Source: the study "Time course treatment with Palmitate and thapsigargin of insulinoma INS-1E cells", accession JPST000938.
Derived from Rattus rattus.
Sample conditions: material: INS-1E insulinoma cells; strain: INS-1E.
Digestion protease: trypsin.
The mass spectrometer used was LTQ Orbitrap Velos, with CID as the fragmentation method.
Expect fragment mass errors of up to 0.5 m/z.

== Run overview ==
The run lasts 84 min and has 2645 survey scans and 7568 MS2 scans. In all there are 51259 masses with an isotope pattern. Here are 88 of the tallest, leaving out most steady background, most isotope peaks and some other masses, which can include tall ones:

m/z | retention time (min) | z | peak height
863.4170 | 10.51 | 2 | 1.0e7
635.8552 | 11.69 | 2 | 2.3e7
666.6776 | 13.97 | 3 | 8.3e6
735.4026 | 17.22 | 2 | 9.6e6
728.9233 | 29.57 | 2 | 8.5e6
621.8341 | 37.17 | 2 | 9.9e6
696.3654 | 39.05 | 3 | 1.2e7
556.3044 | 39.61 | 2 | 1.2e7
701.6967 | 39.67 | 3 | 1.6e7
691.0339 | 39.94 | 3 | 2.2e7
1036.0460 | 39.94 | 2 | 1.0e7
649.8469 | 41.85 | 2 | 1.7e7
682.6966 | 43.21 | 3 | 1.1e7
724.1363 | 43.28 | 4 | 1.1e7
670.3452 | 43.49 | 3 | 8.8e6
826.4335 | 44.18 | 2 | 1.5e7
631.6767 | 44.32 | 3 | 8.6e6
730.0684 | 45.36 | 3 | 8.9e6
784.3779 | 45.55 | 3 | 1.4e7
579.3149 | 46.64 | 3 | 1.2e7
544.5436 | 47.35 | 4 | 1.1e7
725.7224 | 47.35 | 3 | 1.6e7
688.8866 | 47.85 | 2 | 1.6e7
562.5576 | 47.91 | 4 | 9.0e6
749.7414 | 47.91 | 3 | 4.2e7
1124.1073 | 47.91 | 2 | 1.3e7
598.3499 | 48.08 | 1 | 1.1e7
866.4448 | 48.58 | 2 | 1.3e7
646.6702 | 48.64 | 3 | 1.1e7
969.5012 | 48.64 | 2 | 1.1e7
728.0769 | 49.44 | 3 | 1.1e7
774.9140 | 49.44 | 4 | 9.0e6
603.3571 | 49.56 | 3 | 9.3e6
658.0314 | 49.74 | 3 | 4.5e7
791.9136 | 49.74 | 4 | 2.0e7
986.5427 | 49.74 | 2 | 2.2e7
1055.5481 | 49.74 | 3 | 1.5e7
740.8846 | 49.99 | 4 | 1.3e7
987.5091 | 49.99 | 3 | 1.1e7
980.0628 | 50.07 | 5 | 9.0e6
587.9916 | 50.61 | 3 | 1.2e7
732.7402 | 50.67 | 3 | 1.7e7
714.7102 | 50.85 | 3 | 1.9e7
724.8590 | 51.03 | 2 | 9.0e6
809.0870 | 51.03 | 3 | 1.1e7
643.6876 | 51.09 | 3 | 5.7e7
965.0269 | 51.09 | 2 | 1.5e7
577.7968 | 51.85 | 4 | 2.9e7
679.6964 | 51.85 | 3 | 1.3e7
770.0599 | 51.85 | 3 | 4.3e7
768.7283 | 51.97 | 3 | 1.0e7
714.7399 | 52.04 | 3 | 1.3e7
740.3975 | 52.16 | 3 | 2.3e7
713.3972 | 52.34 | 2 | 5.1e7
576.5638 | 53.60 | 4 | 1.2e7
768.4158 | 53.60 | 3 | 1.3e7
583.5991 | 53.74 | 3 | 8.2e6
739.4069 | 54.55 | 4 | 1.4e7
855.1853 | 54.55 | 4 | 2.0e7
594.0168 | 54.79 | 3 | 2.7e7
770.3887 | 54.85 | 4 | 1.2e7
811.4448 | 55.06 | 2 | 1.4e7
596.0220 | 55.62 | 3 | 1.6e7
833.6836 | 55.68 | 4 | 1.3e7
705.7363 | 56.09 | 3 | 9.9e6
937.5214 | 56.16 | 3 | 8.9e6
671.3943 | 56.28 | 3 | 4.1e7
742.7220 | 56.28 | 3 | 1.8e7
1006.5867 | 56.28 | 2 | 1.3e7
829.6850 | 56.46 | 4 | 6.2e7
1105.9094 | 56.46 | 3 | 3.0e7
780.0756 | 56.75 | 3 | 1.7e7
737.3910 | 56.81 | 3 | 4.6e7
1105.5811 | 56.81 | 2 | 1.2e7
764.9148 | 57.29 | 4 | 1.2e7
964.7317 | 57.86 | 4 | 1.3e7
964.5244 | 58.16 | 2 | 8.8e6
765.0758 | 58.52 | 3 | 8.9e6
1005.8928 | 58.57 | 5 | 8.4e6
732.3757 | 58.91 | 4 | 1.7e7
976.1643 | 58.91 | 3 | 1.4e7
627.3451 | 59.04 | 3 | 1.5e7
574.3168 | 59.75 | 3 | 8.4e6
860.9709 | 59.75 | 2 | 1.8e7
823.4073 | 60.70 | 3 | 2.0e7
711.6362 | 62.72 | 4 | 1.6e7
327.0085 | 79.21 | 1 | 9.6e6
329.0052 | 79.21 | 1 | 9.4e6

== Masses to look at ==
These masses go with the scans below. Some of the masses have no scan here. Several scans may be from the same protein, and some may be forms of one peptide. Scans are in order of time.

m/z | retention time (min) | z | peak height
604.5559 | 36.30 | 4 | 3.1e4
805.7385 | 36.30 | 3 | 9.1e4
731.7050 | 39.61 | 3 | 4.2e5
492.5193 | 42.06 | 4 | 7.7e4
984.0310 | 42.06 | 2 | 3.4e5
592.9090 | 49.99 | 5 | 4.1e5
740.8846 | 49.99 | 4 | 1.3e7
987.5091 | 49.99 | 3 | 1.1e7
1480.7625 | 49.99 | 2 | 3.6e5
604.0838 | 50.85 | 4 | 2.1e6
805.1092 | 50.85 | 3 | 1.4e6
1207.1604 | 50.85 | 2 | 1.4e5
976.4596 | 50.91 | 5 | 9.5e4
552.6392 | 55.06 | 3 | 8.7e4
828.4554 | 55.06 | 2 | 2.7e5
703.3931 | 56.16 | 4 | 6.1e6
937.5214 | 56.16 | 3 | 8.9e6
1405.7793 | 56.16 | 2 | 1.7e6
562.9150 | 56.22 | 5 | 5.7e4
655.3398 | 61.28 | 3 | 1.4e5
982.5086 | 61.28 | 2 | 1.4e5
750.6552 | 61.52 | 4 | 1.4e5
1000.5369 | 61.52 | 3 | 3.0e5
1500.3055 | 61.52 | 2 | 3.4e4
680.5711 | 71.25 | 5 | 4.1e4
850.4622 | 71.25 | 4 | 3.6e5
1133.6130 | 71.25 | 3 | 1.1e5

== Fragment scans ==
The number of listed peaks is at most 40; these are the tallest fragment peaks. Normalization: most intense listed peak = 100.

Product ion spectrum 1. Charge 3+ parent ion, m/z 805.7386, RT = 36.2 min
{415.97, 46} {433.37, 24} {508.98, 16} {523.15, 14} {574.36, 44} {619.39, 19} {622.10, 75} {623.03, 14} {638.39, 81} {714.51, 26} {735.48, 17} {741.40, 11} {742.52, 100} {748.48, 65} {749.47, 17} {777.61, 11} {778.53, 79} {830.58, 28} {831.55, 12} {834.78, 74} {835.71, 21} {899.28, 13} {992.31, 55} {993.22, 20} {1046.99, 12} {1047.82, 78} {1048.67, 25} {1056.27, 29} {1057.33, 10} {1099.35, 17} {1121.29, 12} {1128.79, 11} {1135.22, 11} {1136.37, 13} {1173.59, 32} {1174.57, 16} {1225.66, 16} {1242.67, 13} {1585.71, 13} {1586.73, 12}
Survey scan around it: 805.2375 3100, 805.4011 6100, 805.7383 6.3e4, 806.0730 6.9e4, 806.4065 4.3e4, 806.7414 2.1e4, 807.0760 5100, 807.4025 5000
Peak labels:
415.97: y(7)²⁺
433.37: b(1)
508.98: y(9)²⁺
619.39: b(3)
622.10: y(11)²⁺
748.48: b(4)
749.47: b(4) 13C
830.58: y(7)
831.55: y(7) 13C
834.78: y(15)²⁺
899.28: y(16)²⁺
992.31: y(18)²⁺
1121.29: b(18)²⁺
1173.59: b(8)
1174.57: b(8) 13C
1225.66: y(11)-NH3
1242.67: y(11)
1585.71: b(12)
1586.73: b(12) 13C
Best candidate: [iTRAQ8plex]-QGEEPQAEPEADSEAVLRR
How sure: fairly high, 90%

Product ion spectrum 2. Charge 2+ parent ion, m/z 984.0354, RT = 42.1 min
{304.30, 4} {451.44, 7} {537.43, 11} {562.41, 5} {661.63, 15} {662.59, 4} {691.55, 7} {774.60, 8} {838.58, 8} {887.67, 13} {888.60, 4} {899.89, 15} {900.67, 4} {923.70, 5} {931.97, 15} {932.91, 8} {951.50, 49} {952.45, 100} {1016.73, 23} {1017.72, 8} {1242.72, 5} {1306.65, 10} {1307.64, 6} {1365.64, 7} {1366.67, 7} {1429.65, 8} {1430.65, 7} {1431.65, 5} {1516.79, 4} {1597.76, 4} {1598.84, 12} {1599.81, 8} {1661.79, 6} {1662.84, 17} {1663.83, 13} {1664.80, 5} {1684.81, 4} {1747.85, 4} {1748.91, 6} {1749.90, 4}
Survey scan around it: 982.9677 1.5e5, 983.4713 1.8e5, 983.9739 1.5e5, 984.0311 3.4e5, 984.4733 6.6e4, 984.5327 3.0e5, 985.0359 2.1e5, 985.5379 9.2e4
Peak labels:
451.44: y(1)
562.41: b(3)
661.63: y(3)
662.59: y(3) 13C
691.55: b(4)
838.58: b(5)
923.70: a(6)
951.50: b(6)
1016.73: y(6)
1017.72: y(6) 13C
1306.65: b(9)
1307.64: b(9) 13C
Best candidate: [iTRAQ8plex]-GAEEM[Oxidation]LPEEPLK[iTRAQ8plex]
How sure: high, 99%

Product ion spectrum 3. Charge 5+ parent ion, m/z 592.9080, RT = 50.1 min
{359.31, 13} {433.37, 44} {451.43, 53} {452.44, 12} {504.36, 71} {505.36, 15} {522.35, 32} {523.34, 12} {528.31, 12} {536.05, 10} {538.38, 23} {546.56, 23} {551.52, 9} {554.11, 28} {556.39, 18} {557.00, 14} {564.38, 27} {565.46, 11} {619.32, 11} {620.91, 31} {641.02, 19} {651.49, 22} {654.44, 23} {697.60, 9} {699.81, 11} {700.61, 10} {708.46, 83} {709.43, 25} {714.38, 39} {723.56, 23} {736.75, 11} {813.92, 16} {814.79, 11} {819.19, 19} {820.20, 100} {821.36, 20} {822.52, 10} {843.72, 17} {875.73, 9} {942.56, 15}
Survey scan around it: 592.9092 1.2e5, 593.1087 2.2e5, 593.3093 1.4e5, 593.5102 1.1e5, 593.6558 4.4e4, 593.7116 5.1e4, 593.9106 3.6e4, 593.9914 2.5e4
Peak labels:
359.31: y(3)
433.37: b(1)
504.36: b(2)
522.35: y(4)
523.34: y(4) 13C
651.49: y(5)
708.46: y(6)
709.43: y(6) 13C
820.20: y(18)³⁺
875.73: b(10)-H2O²⁺
Best candidate: [iTRAQ8plex]-QAPYDNLNDK[iTRAQ8plex]DQELGEYLAR
How sure: fairly high, 90%

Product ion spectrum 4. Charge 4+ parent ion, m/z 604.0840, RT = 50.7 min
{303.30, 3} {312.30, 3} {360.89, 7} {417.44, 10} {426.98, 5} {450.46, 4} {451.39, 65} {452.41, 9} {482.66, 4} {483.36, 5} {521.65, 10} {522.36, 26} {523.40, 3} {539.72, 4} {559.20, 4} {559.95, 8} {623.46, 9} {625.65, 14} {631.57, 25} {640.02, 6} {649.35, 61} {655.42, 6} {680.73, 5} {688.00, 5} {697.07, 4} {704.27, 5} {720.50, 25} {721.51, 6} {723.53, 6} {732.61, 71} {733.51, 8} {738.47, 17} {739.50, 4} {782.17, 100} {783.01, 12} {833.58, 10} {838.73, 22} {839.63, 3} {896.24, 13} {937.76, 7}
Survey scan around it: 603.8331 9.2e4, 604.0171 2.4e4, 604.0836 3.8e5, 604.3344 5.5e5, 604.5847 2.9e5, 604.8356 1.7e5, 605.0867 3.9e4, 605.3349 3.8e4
Peak labels:
312.30: y(3)²⁺
451.39: y(1)
452.41: y(1) 13C
522.36: y(2)
523.40: y(2) 13C
623.46: y(3)
697.07: b(9)²⁺
720.50: y(4)-H2O
732.61: b(10)²⁺
738.47: y(4)
739.50: y(4) 13C
782.17: b(11)²⁺
833.58: y(5)-H2O
838.73: b(12)²⁺
896.24: b(13)²⁺
Best candidate: [iTRAQ8plex]-QEFDRLDPSAVLDTAK[iTRAQ8plex]
How sure: fairly high, 90%

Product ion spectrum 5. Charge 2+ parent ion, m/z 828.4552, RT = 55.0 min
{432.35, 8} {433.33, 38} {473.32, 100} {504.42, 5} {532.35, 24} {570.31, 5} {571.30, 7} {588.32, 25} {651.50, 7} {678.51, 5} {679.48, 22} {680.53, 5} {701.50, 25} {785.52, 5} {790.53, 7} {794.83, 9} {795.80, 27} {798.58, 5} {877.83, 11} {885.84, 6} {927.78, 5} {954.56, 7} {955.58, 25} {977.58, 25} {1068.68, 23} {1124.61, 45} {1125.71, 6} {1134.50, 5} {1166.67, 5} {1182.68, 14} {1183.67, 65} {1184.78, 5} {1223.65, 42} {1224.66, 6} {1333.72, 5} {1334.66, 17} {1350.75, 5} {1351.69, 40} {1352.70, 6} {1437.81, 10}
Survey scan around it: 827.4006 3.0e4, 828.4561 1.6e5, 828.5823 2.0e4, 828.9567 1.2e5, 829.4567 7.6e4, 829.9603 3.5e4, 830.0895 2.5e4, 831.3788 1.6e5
Peak labels:
433.33: b(1)
473.32: y(4)
504.42: a(2)
532.35: b(2)
570.31: y(5)-H2O
571.30: y(5)-NH3
588.32: y(5)
651.50: a(3)
679.48: b(3)
680.53: b(3) 13C
701.50: y(6)
798.58: a(4)
955.58: b(5)
977.58: y(8)
1068.68: b(6)
1124.61: y(9)
1125.71: y(9) 13C
1166.67: b(7)-NH3
1183.67: b(7)
1184.78: b(7) 13C
1223.65: y(10)
1224.66: y(10) 13C
1350.75: b(9)-H2O
1351.69: b(9)-NH3
1352.70: b(9)-NH3 13C
Best candidate: [iTRAQ8plex]-QVFFELN[Deamidated]GQLR
How sure: high, 99%

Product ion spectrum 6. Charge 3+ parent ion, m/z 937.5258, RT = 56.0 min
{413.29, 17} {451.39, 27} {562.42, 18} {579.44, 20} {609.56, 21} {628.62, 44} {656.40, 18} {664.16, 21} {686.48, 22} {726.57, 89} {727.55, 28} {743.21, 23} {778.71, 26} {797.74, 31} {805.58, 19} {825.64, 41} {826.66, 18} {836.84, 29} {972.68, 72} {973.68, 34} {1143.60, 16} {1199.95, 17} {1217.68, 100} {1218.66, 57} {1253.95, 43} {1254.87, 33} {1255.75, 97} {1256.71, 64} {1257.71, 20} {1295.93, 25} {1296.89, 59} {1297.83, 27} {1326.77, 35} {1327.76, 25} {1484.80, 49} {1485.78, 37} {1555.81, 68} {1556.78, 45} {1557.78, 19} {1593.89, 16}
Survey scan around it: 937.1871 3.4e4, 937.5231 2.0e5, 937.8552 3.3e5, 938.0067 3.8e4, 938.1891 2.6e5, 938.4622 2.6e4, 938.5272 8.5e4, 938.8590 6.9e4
Peak labels:
413.29: b(4)
451.39: y(1)
562.42: y(2)-NH3
579.44: y(2)
609.56: b(8)²⁺
628.62: y(8)²⁺
656.40: b(6)
664.16: y(9)²⁺
726.57: y(3)
727.55: y(3) 13C
743.21: b(11)²⁺
778.71: b(12)²⁺
797.74: y(12)²⁺
825.64: y(4)
826.66: y(4) 13C
972.68: y(5)
973.68: y(5) 13C
1199.95: y(16)²⁺
1217.68: b(8)
1218.66: b(8) 13C
1255.75: y(8)
1256.71: y(8) 13C
1326.77: y(9)
1327.76: y(9) 13C
1484.80: b(11)
1485.78: b(11) 13C
1555.81: b(12)
1556.78: b(12) 13C
1593.89: y(12)
Best candidate: [Acetyl]-ADLANEEK[iTRAQ8plex]PAVAPSVFVFQK[iTRAQ8plex]
How sure: high, 99%

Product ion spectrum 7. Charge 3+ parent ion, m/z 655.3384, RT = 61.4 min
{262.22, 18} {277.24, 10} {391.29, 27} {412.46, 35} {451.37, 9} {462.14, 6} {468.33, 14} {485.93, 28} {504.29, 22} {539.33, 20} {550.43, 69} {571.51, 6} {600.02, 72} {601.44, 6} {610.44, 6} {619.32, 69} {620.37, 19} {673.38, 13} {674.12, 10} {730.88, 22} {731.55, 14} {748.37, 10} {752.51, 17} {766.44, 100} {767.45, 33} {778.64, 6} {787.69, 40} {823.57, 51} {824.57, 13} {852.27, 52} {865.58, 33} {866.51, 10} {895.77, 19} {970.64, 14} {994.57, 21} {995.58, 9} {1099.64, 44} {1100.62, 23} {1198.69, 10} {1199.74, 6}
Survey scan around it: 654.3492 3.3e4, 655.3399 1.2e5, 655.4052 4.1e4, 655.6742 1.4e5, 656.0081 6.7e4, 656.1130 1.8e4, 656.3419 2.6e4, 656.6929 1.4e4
Peak labels:
262.22: y(2)
391.29: y(3)
412.46: b(5)²⁺
468.33: b(1)
485.93: b(6)²⁺
504.29: y(4)
539.33: b(2)
550.43: b(7)²⁺
571.51: y(9)²⁺
600.02: b(8)²⁺
601.44: y(5)-H2O
610.44: a(3)
619.32: y(5)
620.37: y(5) 13C
673.38: b(9)²⁺
730.88: b(10)²⁺
752.51: b(4)
766.44: y(6)
767.45: y(6) 13C
778.64: b(11)-H2O²⁺
787.69: b(11)²⁺
823.57: b(5)
824.57: b(5) 13C
852.27: b(12)²⁺
865.58: y(7)
866.51: y(7) 13C
895.77: b(13)²⁺
970.64: b(6)
994.57: y(8)
995.58: y(8) 13C
1099.64: b(7)
1100.62: b(7) 13C
1198.69: b(8)
1199.74: b(8) 13C
Best candidate: [iTRAQ8plex]-YAVNAFEVFDIESR
How sure: high, 99%

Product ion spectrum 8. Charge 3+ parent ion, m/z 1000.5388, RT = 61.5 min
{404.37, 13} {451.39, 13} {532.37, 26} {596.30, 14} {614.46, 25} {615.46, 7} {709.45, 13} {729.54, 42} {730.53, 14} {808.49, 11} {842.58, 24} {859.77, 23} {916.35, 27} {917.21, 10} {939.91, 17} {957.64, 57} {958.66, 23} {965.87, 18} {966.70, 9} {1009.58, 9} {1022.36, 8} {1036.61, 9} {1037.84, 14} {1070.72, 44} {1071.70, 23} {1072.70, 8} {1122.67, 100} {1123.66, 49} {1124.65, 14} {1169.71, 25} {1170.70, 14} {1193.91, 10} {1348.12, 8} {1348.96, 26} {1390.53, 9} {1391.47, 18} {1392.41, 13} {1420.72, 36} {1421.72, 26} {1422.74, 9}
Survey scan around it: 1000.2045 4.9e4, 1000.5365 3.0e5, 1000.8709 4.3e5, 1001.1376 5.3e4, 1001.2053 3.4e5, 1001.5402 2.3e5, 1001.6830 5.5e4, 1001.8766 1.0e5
Peak labels:
404.37: b(1)
451.39: y(1)
532.37: b(2)
614.46: y(2)
615.46: y(2) 13C
729.54: y(3)
730.53: y(3) 13C
842.58: y(4)
859.77: b(13)²⁺
916.35: b(14)²⁺
939.91: y(14)²⁺
957.64: y(5)
958.66: y(5) 13C
965.87: b(15)²⁺
1009.58: b(6)
1022.36: b(16)²⁺
1070.72: y(6)
1071.70: y(6) 13C
1122.67: b(7)
1123.66: b(7) 13C
1169.71: y(7)
1170.70: y(7) 13C
1193.91: b(19)²⁺
1420.72: b(10)
1421.72: b(10) 13C
Best candidate: [iTRAQ8plex]-VQPGC[Carbamidomethyl]YLPSNPEAIVLDIDYK[iTRAQ8plex]
How sure: high, 99%

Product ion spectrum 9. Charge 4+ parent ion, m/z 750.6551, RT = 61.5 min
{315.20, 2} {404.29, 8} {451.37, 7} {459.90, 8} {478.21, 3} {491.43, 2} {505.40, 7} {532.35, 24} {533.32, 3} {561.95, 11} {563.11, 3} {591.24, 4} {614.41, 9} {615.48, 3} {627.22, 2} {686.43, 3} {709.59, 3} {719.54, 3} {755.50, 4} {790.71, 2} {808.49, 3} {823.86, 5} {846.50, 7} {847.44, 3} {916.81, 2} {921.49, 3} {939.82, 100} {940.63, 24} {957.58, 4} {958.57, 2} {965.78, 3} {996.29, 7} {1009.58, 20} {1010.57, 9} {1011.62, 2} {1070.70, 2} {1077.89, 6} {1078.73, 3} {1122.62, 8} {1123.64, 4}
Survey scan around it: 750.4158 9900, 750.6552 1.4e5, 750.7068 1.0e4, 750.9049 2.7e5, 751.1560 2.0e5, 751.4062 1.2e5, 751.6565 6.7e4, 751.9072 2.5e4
The same neutral mass as scan 8, at another charge and at about the same time. Shared peaks include that scan's b(2), b(6), b(7), b(15)²⁺, y(1), y(2), y(5) and y(14)²⁺.
Peak labels:
404.29: b(1)
451.37: y(1)
532.35: b(2)
533.32: b(2) 13C
561.95: b(7)²⁺
614.41: y(2)
615.48: y(2) 13C
686.43: b(4)
823.86: b(12)²⁺
846.50: b(5)
939.82: y(14)²⁺
957.58: y(5)
958.57: y(5) 13C
965.78: b(15)²⁺
996.29: y(15)²⁺
1009.58: b(6)
1010.57: b(6) 13C
1122.62: b(7)
1123.64: b(7) 13C
Best candidate: [iTRAQ8plex]-VQPGC[Carbamidomethyl]YLPSNPEAIVLDIDYK[iTRAQ8plex]
How sure: high, 99%

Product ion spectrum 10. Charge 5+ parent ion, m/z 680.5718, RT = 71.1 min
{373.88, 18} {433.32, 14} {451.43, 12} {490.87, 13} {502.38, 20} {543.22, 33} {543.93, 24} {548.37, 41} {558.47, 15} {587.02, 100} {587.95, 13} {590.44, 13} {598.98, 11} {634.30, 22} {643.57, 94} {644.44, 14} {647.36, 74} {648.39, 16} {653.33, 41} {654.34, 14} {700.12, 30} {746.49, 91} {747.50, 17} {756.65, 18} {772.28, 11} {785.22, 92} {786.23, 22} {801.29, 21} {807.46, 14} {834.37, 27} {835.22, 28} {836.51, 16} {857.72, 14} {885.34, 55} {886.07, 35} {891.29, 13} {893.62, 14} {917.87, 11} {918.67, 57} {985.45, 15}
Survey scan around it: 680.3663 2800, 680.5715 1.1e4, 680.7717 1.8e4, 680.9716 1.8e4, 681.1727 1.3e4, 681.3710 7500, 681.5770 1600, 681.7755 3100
Peak labels:
433.32: b(1)
548.37: b(2)
587.02: y(7)²⁺
643.57: y(8)²⁺
647.36: b(3)
648.39: b(3) 13C
653.33: y(5)
654.34: y(5) 13C
700.12: y(9)²⁺
746.49: b(4)
747.50: b(4) 13C
756.65: y(10)²⁺
785.22: y(11)²⁺
807.46: y(19)³⁺
857.72: b(13)-H2O²⁺
885.34: y(21)³⁺
891.29: y(13)²⁺
893.62: b(5)
985.45: y(15)²⁺
Best candidate: [iTRAQ8plex]-QDVVFSSEAYSTLVGLLLSK[iTRAQ8plex]DDFTR
How sure: high, 99%

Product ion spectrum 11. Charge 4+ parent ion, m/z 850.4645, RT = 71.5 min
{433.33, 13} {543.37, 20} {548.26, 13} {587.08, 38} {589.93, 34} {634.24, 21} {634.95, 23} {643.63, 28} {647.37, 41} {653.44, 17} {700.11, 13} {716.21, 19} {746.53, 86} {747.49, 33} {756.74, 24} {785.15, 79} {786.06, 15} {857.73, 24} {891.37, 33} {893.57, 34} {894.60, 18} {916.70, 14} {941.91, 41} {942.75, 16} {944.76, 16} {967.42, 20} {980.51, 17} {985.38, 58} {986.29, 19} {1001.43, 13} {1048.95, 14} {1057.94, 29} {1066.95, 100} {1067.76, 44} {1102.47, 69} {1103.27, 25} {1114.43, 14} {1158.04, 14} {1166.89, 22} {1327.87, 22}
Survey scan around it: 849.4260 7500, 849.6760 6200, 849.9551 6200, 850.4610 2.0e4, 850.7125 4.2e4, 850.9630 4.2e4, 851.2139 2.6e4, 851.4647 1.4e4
The same neutral mass as scan 10, in a different charge state and at about the same time. Recurring here: that scan's y(5), y(7)²⁺, y(8)²⁺, y(9)²⁺, y(10)²⁺, y(11)²⁺, y(13)²⁺ and y(15)²⁺.
Peak labels:
433.33: b(1)
543.37: y(6)²⁺
548.26: b(2)
587.08: y(7)²⁺
643.63: y(8)²⁺
647.37: b(3)
653.44: y(5)
700.11: y(9)²⁺
746.53: b(4)
747.49: b(4) 13C
756.74: y(10)²⁺
785.15: y(11)²⁺
857.73: b(13)-H2O²⁺
891.37: y(13)²⁺
893.57: b(5)
894.60: b(5) 13C
941.91: y(14)²⁺
944.76: b(15)²⁺
980.51: b(6)
985.38: y(15)²⁺
1001.43: b(16)²⁺
1057.94: b(17)²⁺ or y(16)-H2O²⁺
1066.95: y(16)²⁺
1102.47: y(17)²⁺
1114.43: b(18)²⁺
1158.04: b(19)²⁺ or y(18)-H2O²⁺
1166.89: y(18)²⁺
Best candidate: [iTRAQ8plex]-QDVVFSSEAYSTLVGLLLSK[iTRAQ8plex]DDFTR
How sure: high, 99%

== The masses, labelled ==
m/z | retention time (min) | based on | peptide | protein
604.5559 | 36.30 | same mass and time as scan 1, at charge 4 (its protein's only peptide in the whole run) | [iTRAQ8plex]-QGEEPQAEPEADSEAVLRR | Srrd (rests on one peptide)
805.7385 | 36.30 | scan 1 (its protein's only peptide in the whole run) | [iTRAQ8plex]-QGEEPQAEPEADSEAVLRR | Srrd (rests on one peptide)
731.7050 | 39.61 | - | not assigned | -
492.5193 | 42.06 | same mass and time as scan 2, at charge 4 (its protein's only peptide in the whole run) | [iTRAQ8plex]-GAEEM[Oxidation]LPEEPLK[iTRAQ8plex] | Erap1 (rests on one peptide)
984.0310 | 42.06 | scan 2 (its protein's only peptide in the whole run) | [iTRAQ8plex]-GAEEM[Oxidation]LPEEPLK[iTRAQ8plex] | Erap1 (rests on one peptide)
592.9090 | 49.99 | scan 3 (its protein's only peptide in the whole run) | [iTRAQ8plex]-QAPYDNLNDK[iTRAQ8plex]DQELGEYLAR | Scg2 (rests on one peptide)
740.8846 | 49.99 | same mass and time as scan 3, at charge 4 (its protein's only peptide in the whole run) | [iTRAQ8plex]-QAPYDNLNDK[iTRAQ8plex]DQELGEYLAR | Scg2 (rests on one peptide)
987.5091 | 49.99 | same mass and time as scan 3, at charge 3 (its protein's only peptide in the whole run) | [iTRAQ8plex]-QAPYDNLNDK[iTRAQ8plex]DQELGEYLAR | Scg2 (rests on one peptide)
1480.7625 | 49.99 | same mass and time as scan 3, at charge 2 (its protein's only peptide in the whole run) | [iTRAQ8plex]-QAPYDNLNDK[iTRAQ8plex]DQELGEYLAR | Scg2 (rests on one peptide)
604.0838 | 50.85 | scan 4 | [iTRAQ8plex]-QEFDRLDPSAVLDTAK[iTRAQ8plex] | Lrpprc
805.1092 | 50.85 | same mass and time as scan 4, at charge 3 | [iTRAQ8plex]-QEFDRLDPSAVLDTAK[iTRAQ8plex] | Lrpprc
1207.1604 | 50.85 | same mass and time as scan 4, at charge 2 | [iTRAQ8plex]-QEFDRLDPSAVLDTAK[iTRAQ8plex] | Lrpprc
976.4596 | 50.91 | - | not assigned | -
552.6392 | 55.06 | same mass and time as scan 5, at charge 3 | [iTRAQ8plex]-QVFFELN[Deamidated]GQLR | Pc
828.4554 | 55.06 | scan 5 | [iTRAQ8plex]-QVFFELN[Deamidated]GQLR | Pc
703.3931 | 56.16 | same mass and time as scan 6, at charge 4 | [Acetyl]-ADLANEEK[iTRAQ8plex]PAVAPSVFVFQK[iTRAQ8plex] | Ranbp3
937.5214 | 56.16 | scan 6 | [Acetyl]-ADLANEEK[iTRAQ8plex]PAVAPSVFVFQK[iTRAQ8plex] | Ranbp3
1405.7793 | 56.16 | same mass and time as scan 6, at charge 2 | [Acetyl]-ADLANEEK[iTRAQ8plex]PAVAPSVFVFQK[iTRAQ8plex] | Ranbp3
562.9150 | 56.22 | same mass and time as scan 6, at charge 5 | [Acetyl]-ADLANEEK[iTRAQ8plex]PAVAPSVFVFQK[iTRAQ8plex] | Ranbp3
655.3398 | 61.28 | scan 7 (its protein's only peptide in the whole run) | [iTRAQ8plex]-YAVNAFEVFDIESR | Klhdc8a (rests on one peptide)
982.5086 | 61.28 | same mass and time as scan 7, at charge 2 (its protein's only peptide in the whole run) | [iTRAQ8plex]-YAVNAFEVFDIESR | Klhdc8a (rests on one peptide)
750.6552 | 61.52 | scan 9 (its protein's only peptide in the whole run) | [iTRAQ8plex]-VQPGC[Carbamidomethyl]YLPSNPEAIVLDIDYK[iTRAQ8plex] | Pi4ka (rests on one peptide)
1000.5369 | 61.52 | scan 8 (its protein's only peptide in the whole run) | [iTRAQ8plex]-VQPGC[Carbamidomethyl]YLPSNPEAIVLDIDYK[iTRAQ8plex] | Pi4ka (rests on one peptide)
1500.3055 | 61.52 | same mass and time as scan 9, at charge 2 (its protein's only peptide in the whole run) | [iTRAQ8plex]-VQPGC[Carbamidomethyl]YLPSNPEAIVLDIDYK[iTRAQ8plex] | Pi4ka (rests on one peptide)
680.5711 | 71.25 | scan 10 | [iTRAQ8plex]-QDVVFSSEAYSTLVGLLLSK[iTRAQ8plex]DDFTR | Lrpprc
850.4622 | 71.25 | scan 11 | [iTRAQ8plex]-QDVVFSSEAYSTLVGLLLSK[iTRAQ8plex]DDFTR | Lrpprc
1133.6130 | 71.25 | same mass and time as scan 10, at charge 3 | [iTRAQ8plex]-QDVVFSSEAYSTLVGLLLSK[iTRAQ8plex]DDFTR | Lrpprc

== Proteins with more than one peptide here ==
- Scans 4, 10 and 11: 2 peptides of Leucine-rich PPR motif-containing protein, mitochondrial (Lrpprc, Q5SGE0, Rattus norvegicus). These scans cover residues 734-749 and 1060-1084 of its 1392 residues.